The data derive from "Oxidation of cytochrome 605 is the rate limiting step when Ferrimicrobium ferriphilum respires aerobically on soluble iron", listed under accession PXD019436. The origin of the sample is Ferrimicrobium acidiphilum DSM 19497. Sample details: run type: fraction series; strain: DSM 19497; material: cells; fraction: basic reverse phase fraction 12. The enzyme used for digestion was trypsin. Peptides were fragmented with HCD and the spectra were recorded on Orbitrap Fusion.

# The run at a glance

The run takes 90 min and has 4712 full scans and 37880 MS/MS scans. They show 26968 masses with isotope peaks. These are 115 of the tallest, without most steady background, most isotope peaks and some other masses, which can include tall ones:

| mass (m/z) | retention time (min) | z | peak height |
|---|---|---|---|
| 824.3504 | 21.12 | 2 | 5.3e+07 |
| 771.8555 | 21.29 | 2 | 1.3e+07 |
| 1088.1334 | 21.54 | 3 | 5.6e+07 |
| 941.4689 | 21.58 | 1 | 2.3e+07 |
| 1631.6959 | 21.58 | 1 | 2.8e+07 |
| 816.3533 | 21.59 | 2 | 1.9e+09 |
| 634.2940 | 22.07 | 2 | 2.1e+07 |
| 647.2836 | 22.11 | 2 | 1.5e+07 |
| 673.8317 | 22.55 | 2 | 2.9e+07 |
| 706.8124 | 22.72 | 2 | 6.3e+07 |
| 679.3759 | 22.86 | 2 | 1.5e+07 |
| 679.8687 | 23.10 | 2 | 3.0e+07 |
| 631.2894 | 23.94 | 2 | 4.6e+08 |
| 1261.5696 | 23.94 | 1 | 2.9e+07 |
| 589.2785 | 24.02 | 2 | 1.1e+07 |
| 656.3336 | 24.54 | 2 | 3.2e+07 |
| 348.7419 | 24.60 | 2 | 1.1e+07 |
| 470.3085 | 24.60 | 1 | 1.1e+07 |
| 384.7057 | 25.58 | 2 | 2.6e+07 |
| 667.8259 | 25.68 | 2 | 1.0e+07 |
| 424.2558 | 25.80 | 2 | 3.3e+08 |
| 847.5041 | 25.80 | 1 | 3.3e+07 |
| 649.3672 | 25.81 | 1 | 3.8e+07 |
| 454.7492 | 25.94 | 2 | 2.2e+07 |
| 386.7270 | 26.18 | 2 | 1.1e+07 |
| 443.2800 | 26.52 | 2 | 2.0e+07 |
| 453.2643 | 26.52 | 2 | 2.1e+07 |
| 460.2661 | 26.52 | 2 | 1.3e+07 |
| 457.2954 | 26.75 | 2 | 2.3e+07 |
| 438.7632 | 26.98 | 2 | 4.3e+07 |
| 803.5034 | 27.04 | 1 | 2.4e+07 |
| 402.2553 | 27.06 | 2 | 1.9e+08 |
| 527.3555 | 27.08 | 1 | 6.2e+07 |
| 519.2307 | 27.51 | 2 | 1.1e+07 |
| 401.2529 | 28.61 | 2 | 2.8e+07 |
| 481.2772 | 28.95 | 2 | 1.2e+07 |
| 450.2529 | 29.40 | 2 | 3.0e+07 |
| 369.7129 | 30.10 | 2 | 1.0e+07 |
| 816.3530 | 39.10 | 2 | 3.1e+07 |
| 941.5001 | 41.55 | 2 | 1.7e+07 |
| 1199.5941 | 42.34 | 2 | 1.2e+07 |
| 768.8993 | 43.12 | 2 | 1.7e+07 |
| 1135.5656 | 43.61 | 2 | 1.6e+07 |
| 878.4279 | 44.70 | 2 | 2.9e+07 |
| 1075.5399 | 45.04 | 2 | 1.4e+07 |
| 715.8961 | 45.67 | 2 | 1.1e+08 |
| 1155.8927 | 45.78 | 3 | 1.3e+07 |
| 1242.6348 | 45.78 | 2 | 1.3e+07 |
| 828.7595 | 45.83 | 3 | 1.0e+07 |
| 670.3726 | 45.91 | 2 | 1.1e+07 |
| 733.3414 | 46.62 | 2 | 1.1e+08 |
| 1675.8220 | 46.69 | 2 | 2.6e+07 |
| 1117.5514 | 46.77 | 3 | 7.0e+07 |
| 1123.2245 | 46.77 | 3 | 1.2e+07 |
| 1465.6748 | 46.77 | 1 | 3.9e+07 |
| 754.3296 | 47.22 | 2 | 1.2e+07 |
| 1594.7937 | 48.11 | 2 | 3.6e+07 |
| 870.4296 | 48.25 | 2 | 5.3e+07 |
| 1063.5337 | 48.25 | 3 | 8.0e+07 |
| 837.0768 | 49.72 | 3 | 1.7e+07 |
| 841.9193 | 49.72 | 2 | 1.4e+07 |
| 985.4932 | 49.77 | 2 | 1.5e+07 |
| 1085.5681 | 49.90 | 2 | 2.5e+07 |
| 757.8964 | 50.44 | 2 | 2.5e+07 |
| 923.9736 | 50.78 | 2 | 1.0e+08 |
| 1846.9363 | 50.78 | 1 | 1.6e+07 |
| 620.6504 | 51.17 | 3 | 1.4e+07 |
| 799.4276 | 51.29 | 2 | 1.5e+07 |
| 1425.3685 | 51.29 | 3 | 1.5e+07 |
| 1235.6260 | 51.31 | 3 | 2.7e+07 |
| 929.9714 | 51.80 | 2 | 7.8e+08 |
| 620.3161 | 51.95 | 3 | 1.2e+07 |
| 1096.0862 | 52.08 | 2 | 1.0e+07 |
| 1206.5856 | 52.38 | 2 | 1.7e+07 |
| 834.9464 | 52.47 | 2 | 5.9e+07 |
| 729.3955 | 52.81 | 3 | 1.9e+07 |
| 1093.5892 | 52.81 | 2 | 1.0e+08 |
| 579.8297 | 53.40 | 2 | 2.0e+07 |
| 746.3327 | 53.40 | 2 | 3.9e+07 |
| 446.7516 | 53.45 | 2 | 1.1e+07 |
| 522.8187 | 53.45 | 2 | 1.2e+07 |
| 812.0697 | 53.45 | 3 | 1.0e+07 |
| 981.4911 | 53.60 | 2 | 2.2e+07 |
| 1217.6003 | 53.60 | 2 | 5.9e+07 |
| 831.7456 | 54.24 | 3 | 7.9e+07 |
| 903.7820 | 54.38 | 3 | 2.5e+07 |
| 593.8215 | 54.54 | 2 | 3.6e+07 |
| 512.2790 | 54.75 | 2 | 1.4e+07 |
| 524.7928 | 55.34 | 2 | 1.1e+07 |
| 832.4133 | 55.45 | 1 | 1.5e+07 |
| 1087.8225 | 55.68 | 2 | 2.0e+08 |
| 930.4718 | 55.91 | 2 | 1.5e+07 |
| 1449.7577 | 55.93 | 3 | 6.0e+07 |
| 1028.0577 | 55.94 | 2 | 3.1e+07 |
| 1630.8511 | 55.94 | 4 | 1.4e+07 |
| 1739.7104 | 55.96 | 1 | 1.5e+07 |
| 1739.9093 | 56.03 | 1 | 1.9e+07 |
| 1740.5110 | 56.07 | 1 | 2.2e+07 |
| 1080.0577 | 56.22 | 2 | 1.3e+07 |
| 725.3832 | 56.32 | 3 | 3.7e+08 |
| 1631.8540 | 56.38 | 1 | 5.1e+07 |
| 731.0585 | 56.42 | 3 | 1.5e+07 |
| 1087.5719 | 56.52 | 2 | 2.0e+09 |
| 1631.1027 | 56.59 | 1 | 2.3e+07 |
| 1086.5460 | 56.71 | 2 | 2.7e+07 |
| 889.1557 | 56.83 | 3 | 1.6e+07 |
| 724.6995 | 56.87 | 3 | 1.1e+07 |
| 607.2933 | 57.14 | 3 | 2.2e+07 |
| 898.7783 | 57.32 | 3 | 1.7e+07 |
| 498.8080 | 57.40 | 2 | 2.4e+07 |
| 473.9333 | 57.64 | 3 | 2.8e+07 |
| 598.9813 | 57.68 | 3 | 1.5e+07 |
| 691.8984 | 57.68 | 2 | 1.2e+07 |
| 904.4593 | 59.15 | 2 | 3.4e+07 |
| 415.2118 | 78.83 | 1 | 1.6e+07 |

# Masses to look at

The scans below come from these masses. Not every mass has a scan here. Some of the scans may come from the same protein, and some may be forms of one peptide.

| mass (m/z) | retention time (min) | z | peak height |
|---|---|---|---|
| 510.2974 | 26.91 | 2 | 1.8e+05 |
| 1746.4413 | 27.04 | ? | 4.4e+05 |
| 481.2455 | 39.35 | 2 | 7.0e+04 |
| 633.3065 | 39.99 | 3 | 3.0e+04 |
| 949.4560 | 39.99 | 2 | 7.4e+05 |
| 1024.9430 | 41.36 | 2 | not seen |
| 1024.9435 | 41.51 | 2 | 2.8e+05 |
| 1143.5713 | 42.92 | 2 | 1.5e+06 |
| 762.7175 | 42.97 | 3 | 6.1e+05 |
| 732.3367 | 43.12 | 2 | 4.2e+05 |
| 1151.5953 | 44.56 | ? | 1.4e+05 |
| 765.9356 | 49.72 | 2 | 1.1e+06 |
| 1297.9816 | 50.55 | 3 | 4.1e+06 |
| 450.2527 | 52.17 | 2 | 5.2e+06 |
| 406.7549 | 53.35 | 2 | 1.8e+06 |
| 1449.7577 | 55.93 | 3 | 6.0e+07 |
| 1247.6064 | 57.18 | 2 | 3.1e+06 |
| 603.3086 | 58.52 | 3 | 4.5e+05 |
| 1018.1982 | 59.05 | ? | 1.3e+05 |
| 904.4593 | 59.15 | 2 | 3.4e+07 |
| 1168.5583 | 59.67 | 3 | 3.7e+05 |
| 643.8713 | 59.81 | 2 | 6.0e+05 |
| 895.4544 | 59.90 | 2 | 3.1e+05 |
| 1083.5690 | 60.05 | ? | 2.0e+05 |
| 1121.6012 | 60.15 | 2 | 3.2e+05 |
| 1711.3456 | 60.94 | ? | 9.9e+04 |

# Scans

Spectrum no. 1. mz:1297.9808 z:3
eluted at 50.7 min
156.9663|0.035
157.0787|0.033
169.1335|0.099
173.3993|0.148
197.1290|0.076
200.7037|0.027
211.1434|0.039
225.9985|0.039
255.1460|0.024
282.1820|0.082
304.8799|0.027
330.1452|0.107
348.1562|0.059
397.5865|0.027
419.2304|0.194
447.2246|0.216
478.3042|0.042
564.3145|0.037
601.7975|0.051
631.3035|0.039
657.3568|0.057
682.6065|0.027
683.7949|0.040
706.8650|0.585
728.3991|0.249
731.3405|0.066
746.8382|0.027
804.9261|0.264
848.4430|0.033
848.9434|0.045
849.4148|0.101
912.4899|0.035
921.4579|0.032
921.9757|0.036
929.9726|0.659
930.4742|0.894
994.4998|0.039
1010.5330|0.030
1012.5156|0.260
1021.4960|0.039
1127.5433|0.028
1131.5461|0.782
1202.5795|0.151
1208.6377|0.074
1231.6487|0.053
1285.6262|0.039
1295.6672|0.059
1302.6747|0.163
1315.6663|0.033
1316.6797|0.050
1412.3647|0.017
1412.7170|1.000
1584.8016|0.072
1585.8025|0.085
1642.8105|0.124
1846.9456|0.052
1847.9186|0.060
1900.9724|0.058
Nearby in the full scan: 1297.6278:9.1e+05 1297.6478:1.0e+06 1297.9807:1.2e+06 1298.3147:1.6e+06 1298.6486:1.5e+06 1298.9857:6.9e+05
Peaks accounted for: -
Shortlist: unassigned

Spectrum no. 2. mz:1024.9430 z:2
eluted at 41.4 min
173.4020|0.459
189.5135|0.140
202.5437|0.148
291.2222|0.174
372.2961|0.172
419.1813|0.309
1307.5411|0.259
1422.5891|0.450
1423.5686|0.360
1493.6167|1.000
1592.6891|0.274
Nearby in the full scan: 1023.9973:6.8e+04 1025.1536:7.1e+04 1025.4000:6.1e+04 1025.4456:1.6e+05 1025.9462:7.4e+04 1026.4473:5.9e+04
Peaks accounted for:
y12: 1307.5411
y13 +N(+0.98): 1422.5891
y14 +A: 1493.6167
y15 +V: 1592.6891
Shortlist:
1. AAGGEAVAN(+0.98)GDDVSSWEGAQ(+0.98)R - 60%
2. something unlisted - 40%

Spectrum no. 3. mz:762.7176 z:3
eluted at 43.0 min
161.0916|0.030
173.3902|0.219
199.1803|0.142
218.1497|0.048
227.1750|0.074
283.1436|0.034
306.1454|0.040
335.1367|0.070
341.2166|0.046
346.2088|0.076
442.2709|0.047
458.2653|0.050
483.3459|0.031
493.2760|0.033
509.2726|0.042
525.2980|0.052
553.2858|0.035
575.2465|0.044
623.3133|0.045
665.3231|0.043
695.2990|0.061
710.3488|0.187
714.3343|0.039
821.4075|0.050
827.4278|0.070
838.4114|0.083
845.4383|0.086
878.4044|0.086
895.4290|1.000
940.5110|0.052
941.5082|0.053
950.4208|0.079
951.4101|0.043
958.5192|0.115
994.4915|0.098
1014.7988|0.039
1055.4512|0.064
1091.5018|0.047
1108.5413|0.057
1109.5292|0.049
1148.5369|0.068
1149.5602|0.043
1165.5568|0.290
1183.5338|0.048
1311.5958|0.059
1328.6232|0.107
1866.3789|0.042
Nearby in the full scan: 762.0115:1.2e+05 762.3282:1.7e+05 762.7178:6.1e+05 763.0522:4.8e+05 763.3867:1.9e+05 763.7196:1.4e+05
Peaks accounted for:
y2 +AK: 218.1497
y4 +GA: 346.2088
y5 +Y: 509.2726
y6 +N: 623.3133
y7 +S: 710.3488
y8 +Q: 838.4114
y9 +G: 895.4290
y10 +V: 994.4915
y11 +N: 1108.5413
y12 +G: 1165.5568
y13 +Y: 1328.6232
b2 +II: 227.1750
b3 +N: 341.2166
b4 +T: 442.2709
b9: 845.4383
b10 +I: 958.5192
y9-NH3: 878.4044
y11-NH3: 1091.5018
y12-NH3: 1148.5369
y13-NH3: 1311.5958
b5-H2O: 525.2980
b9-H2O: 827.4278
b10-H2O: 940.5110
b10-NH3: 941.5082
a2: 199.1803
int. YGN: 335.1367
Shortlist:
1. IINTTSASGIYGNVGQSNYGAAK - 99%

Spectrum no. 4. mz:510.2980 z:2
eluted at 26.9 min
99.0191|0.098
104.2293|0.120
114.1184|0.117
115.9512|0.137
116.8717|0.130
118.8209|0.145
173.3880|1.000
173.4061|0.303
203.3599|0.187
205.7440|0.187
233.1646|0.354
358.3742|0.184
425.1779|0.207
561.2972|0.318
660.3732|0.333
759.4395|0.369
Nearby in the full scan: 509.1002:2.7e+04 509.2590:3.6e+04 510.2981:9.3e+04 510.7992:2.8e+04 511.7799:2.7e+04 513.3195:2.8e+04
Peaks accounted for:
y7: 561.2972
y9 +VV: 759.4395
b7: 660.3732
a2: 233.1646
Shortlist:
1. IFVVGSGGVGK - 90%

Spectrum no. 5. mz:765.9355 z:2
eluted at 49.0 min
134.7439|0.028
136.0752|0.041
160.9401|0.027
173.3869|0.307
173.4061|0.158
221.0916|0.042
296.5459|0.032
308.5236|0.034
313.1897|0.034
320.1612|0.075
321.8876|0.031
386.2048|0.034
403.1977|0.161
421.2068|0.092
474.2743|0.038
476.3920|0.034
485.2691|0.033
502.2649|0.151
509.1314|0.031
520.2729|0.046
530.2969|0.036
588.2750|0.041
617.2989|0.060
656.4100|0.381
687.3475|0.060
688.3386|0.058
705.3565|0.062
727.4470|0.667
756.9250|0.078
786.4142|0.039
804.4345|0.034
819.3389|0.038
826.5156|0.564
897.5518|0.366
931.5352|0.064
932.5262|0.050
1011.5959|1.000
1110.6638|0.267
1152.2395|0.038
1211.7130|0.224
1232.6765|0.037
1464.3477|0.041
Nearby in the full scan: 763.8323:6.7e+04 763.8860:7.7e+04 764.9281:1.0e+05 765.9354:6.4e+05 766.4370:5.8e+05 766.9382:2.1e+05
Peaks accounted for:
y6: 656.4100
y7 +A: 727.4470
y8 +V: 826.5156
y9 +A: 897.5518
y10 +N: 1011.5959
y11 +V: 1110.6638
y12 +T: 1211.7130
b2 +YG: 221.0916
b3 +V: 320.1612
b4 +T: 421.2068
b5 +V: 520.2729
b7 +NA: 705.3565
b4-H2O: 403.1977
b5-H2O: 502.2649
b6-NH3: 617.2989
b7-H2O: 687.3475
b8-H2O: 786.4142
parent-H2O²⁺: 756.9250
int. TVNA: 386.2048
immonium Y: 136.0752
Shortlist:
1. YGVTVNAVAPVALTR - 99%

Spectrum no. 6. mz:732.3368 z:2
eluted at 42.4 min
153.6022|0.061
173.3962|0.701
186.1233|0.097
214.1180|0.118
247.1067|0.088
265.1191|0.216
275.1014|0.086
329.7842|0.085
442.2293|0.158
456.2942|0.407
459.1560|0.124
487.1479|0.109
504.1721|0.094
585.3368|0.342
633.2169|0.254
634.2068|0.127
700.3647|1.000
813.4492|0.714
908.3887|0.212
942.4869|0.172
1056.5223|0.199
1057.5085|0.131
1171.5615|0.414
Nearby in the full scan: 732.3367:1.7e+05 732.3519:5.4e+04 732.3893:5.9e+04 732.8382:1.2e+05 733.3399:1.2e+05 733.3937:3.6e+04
Peaks accounted for:
y4: 456.2942
y5 +E: 585.3368
y6 +D: 700.3647
y7 +I: 813.4492
y8 +E: 942.4869
y10 +DN: 1171.5615
b2-H2O: 275.1014
b4-H2O: 504.1721
b5-H2O: 633.2169
b5-NH3: 634.2068
a2: 265.1191
Shortlist:
1. EYDNEIDEPAIR - 99%

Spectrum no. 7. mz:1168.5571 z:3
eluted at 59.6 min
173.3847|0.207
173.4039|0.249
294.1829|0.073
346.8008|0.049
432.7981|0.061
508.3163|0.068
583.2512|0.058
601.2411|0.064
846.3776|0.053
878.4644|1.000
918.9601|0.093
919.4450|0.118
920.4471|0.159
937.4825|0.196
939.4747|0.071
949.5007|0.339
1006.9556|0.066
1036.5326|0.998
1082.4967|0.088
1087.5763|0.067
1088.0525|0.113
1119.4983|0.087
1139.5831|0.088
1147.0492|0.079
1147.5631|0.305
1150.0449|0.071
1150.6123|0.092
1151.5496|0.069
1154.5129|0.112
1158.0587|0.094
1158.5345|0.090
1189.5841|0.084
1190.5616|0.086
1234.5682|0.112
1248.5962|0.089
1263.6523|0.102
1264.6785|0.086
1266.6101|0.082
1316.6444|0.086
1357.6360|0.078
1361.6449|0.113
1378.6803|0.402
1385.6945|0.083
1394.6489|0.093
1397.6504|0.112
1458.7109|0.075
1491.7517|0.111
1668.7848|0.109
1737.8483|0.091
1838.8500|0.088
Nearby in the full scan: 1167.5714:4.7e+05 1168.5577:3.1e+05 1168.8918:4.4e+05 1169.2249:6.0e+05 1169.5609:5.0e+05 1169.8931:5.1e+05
Peaks accounted for:
y2 +FK: 294.1829
y4 +TL: 508.3163
y8: 878.4644
y9 +A: 949.5007
y10 +S: 1036.5326
y12 +NL: 1263.6523
y13 +D: 1378.6803
y14 +I: 1491.7517
y16 +N(+0.98)M: 1737.8483
y17²⁺ +V: 918.9601
b5: 583.2512
b10: 1082.4967
b12 +AL: 1266.6101
b13 +Q: 1394.6489
y13-NH3: 1361.6449
b12-H2O: 1248.5962
Shortlist:
1. YFSNANSLNAALQSGQ(+0.98)VN(+0.98)MIDNLSAPSDATLFK - 45%
2. YFSNANSLNAALQ(+0.98)SGQVN(+0.98)MIDNLSAPSDATLFK - 25%
3. YFSNANSLNAALQ(+0.98)SGQ(+0.98)VNMIDNLSAPSDATLFK - 5%
4. something unlisted - 25%

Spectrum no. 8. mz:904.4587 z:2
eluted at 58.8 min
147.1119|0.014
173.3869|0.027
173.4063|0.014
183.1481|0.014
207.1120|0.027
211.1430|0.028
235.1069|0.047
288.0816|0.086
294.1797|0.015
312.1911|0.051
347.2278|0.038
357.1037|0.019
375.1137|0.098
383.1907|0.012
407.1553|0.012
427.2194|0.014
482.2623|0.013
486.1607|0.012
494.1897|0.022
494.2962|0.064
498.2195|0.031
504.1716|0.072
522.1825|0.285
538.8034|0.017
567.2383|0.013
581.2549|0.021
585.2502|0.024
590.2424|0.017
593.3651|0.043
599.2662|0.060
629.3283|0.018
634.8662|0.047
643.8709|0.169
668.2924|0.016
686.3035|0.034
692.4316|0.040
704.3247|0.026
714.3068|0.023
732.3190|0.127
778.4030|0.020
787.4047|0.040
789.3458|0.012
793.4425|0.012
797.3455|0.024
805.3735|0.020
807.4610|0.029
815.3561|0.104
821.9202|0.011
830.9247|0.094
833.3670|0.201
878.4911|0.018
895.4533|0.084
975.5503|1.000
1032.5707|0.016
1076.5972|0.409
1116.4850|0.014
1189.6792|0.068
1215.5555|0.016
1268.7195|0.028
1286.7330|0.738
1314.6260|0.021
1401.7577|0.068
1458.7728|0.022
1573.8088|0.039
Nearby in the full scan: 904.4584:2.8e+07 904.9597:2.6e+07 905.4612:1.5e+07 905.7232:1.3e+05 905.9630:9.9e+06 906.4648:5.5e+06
Peaks accounted for:
y1 +K: 147.1119
y3 +SL: 347.2278
y4 +F: 494.2962
y5 +V: 593.3651
y6 +V: 692.4316
y7 +D: 807.4610
y8 +A: 878.4911
y9 +P: 975.5503
y10 +T: 1076.5972
y10²⁺: 538.8034
y11 +L: 1189.6792
y12 +P: 1286.7330
y12²⁺: 643.8709
y13 +D: 1401.7577
y14 +G: 1458.7728
y15 +N(+0.98): 1573.8088
y15²⁺: 787.4047
y16²⁺ +S: 830.9247
b2 +FS: 235.1069
b4 +N(+0.98)G: 407.1553
b5 +D: 522.1825
b7 +PL: 732.3190
b8 +T: 833.3670
b11 +PAD: 1116.4850
b12 +V: 1215.5555
b13 +V: 1314.6260
y12-H2O: 1268.7195
y12-H2O²⁺: 634.8662
y15-H2O²⁺: 778.4030
y16-H2O²⁺: 821.9202
b5-H2O: 504.1716
b7-H2O: 714.3068
b8-H2O: 815.3561
a2: 207.1120
a5: 494.1897
a7: 704.3247
a8: 805.3735
parent-H2O²⁺: 895.4533
int. PL-CO: 183.1481
int. PL: 211.1430
int. N(+0.98)GD: 288.0816
int. PLT-H2O: 294.1797
int. PLT: 312.1911
int. SN(+0.98)GD: 375.1137
int. GDPL: 383.1907
int. DPLT: 427.2194
int. PADVV: 482.2623
int. PADVVF: 629.3283
Shortlist:
1. FSN(+0.98)GDPLTPADVVFSLK - 99%

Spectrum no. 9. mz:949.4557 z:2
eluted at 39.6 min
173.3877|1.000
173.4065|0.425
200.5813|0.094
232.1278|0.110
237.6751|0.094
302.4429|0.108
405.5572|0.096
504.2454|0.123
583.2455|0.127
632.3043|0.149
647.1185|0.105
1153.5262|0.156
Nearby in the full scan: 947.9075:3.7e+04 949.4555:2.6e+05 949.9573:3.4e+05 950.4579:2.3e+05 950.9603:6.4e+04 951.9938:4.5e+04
Peaks accounted for:
y2 +VN: 232.1278
y5 +SGQ: 504.2454
y6 +Q: 632.3043
b5: 583.2455
b11: 1153.5262
Shortlist:
1. YFSNANSLNAALQSGQVN - 90%

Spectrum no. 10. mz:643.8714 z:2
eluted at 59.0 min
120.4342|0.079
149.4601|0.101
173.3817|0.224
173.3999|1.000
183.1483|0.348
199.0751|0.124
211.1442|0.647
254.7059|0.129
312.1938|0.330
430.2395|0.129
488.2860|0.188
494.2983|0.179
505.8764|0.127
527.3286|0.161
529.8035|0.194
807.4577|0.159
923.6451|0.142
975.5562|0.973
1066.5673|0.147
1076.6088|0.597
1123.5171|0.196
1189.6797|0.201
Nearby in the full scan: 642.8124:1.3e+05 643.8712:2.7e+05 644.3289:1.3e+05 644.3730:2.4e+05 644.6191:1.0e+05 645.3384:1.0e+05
Relative to scan 8, the neutral mass is about 521.17 Da lighter. Recurring here: scan 8's y4, y7, y9, y10 and y11. Moved by the same mass: that scan's b7 to 211.1442 (b2 here), b8 to 312.1938 (b3 here).
Peaks accounted for:
y4: 494.2983
y7 +DVV: 807.4577
y9 +PA: 975.5562
y9²⁺: 488.2860
y10 +T: 1076.6088
y11 +L: 1189.6797
b2 +PL: 211.1442
b3 +T: 312.1938
y10-H2O²⁺: 529.8035
a2: 183.1483
Shortlist:
1. PLTPADVVFSLK - 90%

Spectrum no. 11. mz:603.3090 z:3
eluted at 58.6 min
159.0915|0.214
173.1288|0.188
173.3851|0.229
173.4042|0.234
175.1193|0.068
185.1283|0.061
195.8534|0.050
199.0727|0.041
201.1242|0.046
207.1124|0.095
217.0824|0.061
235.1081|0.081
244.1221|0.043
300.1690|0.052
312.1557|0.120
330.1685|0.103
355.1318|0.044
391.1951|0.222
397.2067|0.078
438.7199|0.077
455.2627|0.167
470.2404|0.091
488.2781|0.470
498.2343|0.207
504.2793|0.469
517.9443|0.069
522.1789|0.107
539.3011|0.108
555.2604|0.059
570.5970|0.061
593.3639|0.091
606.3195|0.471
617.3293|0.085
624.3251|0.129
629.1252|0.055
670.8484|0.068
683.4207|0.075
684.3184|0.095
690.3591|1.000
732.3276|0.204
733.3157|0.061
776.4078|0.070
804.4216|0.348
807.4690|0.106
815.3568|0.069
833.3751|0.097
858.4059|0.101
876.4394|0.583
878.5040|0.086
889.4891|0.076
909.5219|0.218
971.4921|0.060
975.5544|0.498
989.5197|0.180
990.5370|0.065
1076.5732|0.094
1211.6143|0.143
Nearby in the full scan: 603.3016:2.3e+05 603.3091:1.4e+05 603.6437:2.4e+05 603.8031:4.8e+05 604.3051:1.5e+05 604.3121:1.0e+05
The same neutral mass as scan 8, at another charge and at about the same time. Recurring here: scan 8's b2, b5, b7, b8, y5, y7, y8 and y9.
Peaks accounted for:
y5: 593.3639
y7 +DV: 807.4690
y8 +A: 878.5040
y9 +P: 975.5544
y9²⁺: 488.2781
b2 +FS: 235.1081
b5 +N(+0.98)GD: 522.1789
b7 +PL: 732.3276
b8 +T: 833.3751
b8-H2O: 815.3568
a2: 207.1124
Shortlist:
1. FSN(+0.98)GDPLTPADVVFSLK - 85%
2. something unlisted - 15%

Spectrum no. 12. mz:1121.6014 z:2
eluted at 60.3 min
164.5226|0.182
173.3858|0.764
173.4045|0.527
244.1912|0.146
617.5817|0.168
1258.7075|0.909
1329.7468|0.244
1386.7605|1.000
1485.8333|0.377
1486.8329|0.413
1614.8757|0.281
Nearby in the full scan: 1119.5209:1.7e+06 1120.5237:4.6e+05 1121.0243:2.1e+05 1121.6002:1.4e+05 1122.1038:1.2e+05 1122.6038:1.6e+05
Peaks accounted for:
y11: 1258.7075
y12 +A: 1329.7468
y13 +G: 1386.7605
y14 +V: 1485.8333
y15 +E: 1614.8757
y14+i: 1486.8329
Shortlist:
1. TNLGELEVGAPLNIEFDIIGK - 90%

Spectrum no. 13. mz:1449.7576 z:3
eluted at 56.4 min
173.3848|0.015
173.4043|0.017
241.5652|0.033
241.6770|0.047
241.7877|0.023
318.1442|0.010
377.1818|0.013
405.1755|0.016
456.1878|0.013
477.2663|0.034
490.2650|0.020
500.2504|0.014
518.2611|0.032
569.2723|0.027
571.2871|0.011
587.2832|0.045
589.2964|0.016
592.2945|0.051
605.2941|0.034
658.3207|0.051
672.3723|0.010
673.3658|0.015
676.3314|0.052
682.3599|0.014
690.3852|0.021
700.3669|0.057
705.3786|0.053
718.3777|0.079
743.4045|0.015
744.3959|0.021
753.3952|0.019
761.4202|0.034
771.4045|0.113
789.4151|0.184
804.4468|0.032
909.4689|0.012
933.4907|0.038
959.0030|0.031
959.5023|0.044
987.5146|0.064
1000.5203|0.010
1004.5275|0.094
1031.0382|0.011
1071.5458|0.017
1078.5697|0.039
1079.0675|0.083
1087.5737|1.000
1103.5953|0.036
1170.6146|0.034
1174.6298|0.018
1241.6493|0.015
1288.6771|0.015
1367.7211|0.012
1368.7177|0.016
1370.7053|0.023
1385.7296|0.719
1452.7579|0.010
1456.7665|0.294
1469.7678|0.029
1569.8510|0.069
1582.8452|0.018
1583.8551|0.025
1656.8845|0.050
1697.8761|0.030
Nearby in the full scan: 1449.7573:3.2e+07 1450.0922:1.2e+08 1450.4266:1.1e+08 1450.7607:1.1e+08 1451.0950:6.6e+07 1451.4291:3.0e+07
Peaks accounted for: -
Shortlist: unidentified

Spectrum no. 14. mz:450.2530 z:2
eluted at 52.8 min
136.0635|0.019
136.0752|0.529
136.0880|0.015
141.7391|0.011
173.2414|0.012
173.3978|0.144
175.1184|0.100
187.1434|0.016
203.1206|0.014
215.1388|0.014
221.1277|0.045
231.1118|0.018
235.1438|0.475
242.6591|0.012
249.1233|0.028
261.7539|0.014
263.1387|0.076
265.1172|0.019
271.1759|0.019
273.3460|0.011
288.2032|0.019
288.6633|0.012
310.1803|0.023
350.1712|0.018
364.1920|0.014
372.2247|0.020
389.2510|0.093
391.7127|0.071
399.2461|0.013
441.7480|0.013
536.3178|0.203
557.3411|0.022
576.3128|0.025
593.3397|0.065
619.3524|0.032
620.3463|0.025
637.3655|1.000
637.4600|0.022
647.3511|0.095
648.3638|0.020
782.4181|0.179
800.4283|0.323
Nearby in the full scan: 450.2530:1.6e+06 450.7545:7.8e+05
Peaks accounted for:
y1 +R: 175.1184
y2 +I: 288.2032
y3 +T: 389.2510
y4 +F: 536.3178
y5 +T: 637.3655
y6 +Y: 800.4283
b2 +VY: 263.1387
y2-NH3: 271.1759
y3-NH3: 372.2247
y5-H2O: 619.3524
y5-H2O²⁺: 310.1803
y6-H2O: 782.4181
y6-H2O²⁺: 391.7127
a2: 235.1438
int. TI-CO: 187.1434
int. TI: 215.1388
int. TF-CO: 221.1277
int. TF-H2O: 231.1118
int. TF: 249.1233
int. YT: 265.1172
int. TFT: 350.1712
immonium Y: 136.0752
Shortlist:
1. VYTFTIR - 99%

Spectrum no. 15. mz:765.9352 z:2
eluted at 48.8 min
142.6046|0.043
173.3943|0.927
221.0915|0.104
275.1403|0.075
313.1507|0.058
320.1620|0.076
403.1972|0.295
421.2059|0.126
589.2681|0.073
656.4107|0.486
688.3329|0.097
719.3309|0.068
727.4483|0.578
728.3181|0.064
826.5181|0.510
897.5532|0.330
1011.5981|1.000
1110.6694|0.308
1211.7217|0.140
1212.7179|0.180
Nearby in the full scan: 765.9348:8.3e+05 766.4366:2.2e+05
Same precursor as scan 5 and at about the same time. Recurring here: that scan's b4, y6, y7, y8, y9, y10, y11 and y12.
Peaks accounted for:
y6: 656.4107
y7 +A: 727.4483
y8 +V: 826.5181
y9 +A: 897.5532
y10 +N: 1011.5981
y11 +V: 1110.6694
y12 +T: 1211.7217
b2 +YG: 221.0915
b3 +V: 320.1620
b4 +T: 421.2059
b4-H2O: 403.1972
b7-NH3: 688.3329
y12+i: 1212.7179
Shortlist:
1. YGVTVNAVAPVALTR - 99%

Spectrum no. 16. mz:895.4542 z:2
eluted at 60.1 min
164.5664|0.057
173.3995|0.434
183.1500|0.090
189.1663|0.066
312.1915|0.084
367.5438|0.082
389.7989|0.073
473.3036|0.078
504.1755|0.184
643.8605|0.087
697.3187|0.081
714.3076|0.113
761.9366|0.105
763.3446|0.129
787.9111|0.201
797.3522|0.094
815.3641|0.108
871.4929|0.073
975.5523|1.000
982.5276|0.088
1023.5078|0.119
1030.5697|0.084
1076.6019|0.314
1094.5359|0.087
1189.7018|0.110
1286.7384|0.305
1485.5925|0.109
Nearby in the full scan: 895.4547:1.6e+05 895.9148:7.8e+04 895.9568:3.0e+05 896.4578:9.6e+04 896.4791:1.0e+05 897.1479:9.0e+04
Peaks accounted for:
y9: 975.5523
y10 +T: 1076.6019
y11 +L: 1189.7018
y12 +P: 1286.7384
y12²⁺: 643.8605
b5: 504.1755
b7 +PL: 714.3076
b8 +T: 815.3641
b8-H2O: 797.3522
int. PLT: 312.1915
Shortlist:
1. FSN(-17.03)GDPLTPADVVFSLK - 35%
2. something unlisted - 65%

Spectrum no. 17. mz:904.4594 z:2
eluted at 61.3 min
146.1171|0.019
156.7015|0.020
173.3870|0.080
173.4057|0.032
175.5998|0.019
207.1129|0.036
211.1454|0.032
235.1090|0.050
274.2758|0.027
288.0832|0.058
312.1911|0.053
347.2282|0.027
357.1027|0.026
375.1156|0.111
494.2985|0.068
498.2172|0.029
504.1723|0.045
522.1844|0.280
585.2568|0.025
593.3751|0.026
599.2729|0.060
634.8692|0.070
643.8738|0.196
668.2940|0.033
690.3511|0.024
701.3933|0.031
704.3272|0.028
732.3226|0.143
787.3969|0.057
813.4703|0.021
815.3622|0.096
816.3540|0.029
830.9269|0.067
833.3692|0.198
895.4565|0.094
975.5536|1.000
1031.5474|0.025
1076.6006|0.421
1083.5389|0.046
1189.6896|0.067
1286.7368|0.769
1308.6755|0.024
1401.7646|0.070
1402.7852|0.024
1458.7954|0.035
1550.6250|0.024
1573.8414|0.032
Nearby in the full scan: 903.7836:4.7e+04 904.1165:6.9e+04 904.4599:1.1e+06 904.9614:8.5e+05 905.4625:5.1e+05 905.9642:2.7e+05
The same neutral mass as scan 11, at another charge, but 3 min later. Recurring here: scan 11's b2, b5, b7, b8 and y9.
Peaks accounted for:
y3 +SLK: 347.2282
y4 +F: 494.2985
y9: 975.5536
y10 +T: 1076.6006
y11 +L: 1189.6896
y12 +P: 1286.7368
y12²⁺: 643.8738
y13 +D: 1401.7646
y13²⁺: 701.3933
y14 +G: 1458.7954
y16²⁺ +SN(+0.98): 830.9269
b2 +FS: 235.1090
b5 +N(+0.98)GD: 522.1844
b7 +PL: 732.3226
b8 +T: 833.3692
y12-H2O²⁺: 634.8692
b5-H2O: 504.1723
b8-H2O: 815.3622
a2: 207.1129
a7: 704.3272
parent-H2O²⁺: 895.4565
int. PL: 211.1454
int. N(+0.98)GD: 288.0832
int. PLT: 312.1911
int. SN(+0.98)GD: 375.1156
Shortlist:
1. FSN(+0.98)GDPLTPADVVFSLK - 99%

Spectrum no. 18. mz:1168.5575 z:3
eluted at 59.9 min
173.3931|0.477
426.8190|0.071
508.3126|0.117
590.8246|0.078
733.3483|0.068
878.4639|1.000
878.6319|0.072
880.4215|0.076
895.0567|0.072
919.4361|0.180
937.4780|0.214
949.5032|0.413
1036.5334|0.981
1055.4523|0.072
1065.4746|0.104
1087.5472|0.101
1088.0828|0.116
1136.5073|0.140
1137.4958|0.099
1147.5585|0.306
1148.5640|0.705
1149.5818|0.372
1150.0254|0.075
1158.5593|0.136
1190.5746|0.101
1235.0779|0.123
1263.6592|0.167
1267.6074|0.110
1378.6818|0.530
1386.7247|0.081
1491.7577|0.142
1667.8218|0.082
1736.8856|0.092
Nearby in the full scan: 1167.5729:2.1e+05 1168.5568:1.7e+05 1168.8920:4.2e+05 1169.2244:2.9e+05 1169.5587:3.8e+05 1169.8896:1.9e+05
Peaks accounted for:
y4: 508.3126
y8: 878.4639
y9 +A: 949.5032
y10 +S: 1036.5334
y12 +NL: 1263.6592
y13 +D: 1378.6818
y14 +I: 1491.7577
y16 +NM: 1736.8856
b12: 1267.6074
b10-H2O: 1065.4746
b11-H2O: 1136.5073
b11-NH3: 1137.4958
Shortlist:
1. YFSNANSLN(+0.98)AALQSGQ(+0.98)VNMIDNLSAPSDATLFK - 10%
2. YFSNAN(+0.98)SLNAALQSGQ(+0.98)VNMIDNLSAPSDATLFK - 10%
3. YFSNANSLN(+0.98)AALQ(+0.98)SGQVNMIDNLSAPSDATLFK - 10%
4. YFSNAN(+0.98)SLNAALQ(+0.98)SGQVNMIDNLSAPSDATLFK - 10%
5. something unlisted - 60%

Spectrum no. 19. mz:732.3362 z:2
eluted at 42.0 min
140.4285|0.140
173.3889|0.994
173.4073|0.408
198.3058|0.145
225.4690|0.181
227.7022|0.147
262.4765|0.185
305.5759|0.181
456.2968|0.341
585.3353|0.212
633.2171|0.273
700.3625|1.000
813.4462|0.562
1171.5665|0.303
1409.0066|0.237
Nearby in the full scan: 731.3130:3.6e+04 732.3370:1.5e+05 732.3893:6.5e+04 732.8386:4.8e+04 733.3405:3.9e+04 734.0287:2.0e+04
The same precursor as scan 6 and at about the same time. The peaks in common include scan 6's y4, y5, y6, y7 and y10.
Peaks accounted for:
y4: 456.2968
y5 +E: 585.3353
y6 +D: 700.3625
y7 +I: 813.4462
y10 +DNE: 1171.5665
b5-H2O: 633.2171
Shortlist:
1. EYDNEIDEPAIR - 90%

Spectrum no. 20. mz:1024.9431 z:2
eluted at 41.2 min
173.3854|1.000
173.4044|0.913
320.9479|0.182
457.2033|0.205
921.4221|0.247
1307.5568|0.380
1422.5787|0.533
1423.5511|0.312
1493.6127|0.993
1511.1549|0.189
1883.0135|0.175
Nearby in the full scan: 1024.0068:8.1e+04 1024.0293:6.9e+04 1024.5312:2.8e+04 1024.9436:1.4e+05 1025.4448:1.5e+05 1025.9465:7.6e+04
Peaks accounted for:
y8: 921.4221
y12: 1307.5568
y13 +N(+0.98): 1422.5787
y14 +A: 1493.6127
b6: 457.2033
Shortlist:
1. AAGGEAVAN(+0.98)GDDVSSWEGAQ(+0.98)R - 90%

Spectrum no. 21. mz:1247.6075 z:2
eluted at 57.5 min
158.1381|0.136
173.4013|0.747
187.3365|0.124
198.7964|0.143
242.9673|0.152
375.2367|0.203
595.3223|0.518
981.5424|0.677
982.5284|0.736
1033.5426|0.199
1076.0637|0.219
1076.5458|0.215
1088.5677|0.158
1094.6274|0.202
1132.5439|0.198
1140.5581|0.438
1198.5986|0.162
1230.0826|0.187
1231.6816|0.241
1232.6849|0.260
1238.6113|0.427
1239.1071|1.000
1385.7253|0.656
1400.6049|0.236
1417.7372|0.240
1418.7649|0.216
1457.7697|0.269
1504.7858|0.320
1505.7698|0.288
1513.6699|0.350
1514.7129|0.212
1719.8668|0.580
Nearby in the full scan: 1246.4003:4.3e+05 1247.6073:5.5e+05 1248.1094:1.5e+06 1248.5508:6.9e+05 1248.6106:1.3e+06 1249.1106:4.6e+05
Peaks accounted for: -
Shortlist: no reliable match

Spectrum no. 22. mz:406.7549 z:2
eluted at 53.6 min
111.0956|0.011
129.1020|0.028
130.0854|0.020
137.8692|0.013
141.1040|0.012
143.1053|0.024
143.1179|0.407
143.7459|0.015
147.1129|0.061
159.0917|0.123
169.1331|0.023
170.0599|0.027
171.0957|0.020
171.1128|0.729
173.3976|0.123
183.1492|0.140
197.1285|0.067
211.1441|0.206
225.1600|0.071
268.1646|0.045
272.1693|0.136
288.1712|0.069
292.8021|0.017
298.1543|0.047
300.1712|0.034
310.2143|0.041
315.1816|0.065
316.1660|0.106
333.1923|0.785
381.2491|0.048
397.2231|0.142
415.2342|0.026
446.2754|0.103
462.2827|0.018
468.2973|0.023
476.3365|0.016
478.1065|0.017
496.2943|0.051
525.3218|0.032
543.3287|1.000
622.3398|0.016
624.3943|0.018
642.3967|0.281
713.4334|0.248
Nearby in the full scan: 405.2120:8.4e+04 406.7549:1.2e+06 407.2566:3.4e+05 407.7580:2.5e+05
Peaks accounted for:
y1 +K: 147.1129
y2 +W: 333.1923
y3 +I: 446.2754
y4 +P: 543.3287
y4²⁺: 272.1693
y5 +V: 642.3967
y6 +A: 713.4334
b2 +VA: 171.1128
y1-H2O: 129.1020
y1-NH3: 130.0854
y2-H2O: 315.1816
y2-NH3: 316.1660
y4-H2O: 525.3218
a2: 143.1179
int. VP-CO: 169.1331
int. PI-CO: 183.1492
int. VP: 197.1285
int. PI: 211.1441
int. AVP: 268.1646
int. IW: 300.1712
int. VPI: 310.2143
int. AVPI: 381.2491
int. PIW: 397.2231
int. VPIW: 496.2943
immonium W: 159.0917
Shortlist:
1. VAVPIWK - 99%

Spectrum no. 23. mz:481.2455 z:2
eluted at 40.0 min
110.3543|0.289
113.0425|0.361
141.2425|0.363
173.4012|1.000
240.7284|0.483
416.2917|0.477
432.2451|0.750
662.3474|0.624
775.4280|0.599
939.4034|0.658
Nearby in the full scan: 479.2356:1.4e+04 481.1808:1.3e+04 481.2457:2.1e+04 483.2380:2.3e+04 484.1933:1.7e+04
Peaks accounted for:
y4: 432.2451
y6 +ET: 662.3474
y7 +L: 775.4280
Shortlist:
1. GELETPSTK - 90%

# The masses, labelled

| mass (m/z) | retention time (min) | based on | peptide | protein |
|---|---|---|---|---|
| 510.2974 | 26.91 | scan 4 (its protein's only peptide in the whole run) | IFVVGSGGVGK | Anion-transporting ATPase (A0A0D8FVU0) (rests on one peptide) |
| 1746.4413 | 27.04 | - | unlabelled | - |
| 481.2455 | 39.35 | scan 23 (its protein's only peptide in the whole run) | GELETPSTK | rplD (rests on one peptide) |
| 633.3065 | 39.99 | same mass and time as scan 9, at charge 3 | YFSNANSLNAALQSGQVN | hbpA |
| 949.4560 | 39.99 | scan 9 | YFSNANSLNAALQSGQVN | hbpA |
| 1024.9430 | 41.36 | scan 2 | AAGGEAVAN(+0.98)GDDVSSWEGAQ(+0.98)R (uncertain) | Putative short-chain type dehydrogenase/reductase (A0A0D8FTW6), if the peptide is right |
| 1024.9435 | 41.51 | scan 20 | AAGGEAVAN(+0.98)GDDVSSWEGAQ(+0.98)R | Putative short-chain type dehydrogenase/reductase (A0A0D8FTW6) |
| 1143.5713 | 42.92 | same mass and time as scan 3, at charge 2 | IINTTSASGIYGNVGQSNYGAAK | Putative short-chain type dehydrogenase/reductase (A0A0D8FTW6) |
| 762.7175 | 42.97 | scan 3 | IINTTSASGIYGNVGQSNYGAAK | Putative short-chain type dehydrogenase/reductase (A0A0D8FTW6) |
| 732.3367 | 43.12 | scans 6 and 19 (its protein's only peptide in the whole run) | EYDNEIDEPAIR | hyaD2 (rests on one peptide) |
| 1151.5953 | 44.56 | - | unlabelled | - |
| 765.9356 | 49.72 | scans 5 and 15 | YGVTVNAVAPVALTR | Putative short-chain type dehydrogenase/reductase (A0A0D8FTW6) |
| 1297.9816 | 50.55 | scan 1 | unlabelled | - |
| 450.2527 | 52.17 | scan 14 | VYTFTIR | hbpA |
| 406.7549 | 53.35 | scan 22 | VAVPIWK | moaE1 |
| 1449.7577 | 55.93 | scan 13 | unlabelled | - |
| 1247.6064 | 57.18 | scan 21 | unlabelled | - |
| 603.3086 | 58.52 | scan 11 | FSN(+0.98)GDPLTPADVVFSLK | hbpA |
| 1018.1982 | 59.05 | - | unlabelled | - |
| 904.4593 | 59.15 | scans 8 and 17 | FSN(+0.98)GDPLTPADVVFSLK | hbpA |
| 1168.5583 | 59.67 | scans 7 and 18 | YFSNANSLNAALQSGQ(+0.98)VN(+0.98)MIDNLSAPSDATLFK (only a guess) | hbpA, if the peptide is right |
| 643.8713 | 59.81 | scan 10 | PLTPADVVFSLK | hbpA |
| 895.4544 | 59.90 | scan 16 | FSN(-17.03)GDPLTPADVVFSLK (only a guess) | hbpA, if the peptide is right |
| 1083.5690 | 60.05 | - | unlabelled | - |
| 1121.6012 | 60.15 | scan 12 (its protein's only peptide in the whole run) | TNLGELEVGAPLNIEFDIIGK | ribE (rests on one peptide) |
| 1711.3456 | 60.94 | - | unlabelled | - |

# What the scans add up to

- Scans 3, 5, 15 and 20: 3 peptides of Putative short-chain type dehydrogenase/reductase (FEAC_14920, A0A0D8FTW6). These scans cover residues 62-82, 153-175 and 192-206 of its 304 residues. Scan 2 may belong here too.
- Scans 8, 9, 10, 11, 14 and 17: 4 peptides of Heme-binding protein A (hbpA, A0A0D8FTQ9). These scans cover residues 104-110, 115-131 and 234-251 of its 525 residues. Scans 7, 16 and 18 may belong here too.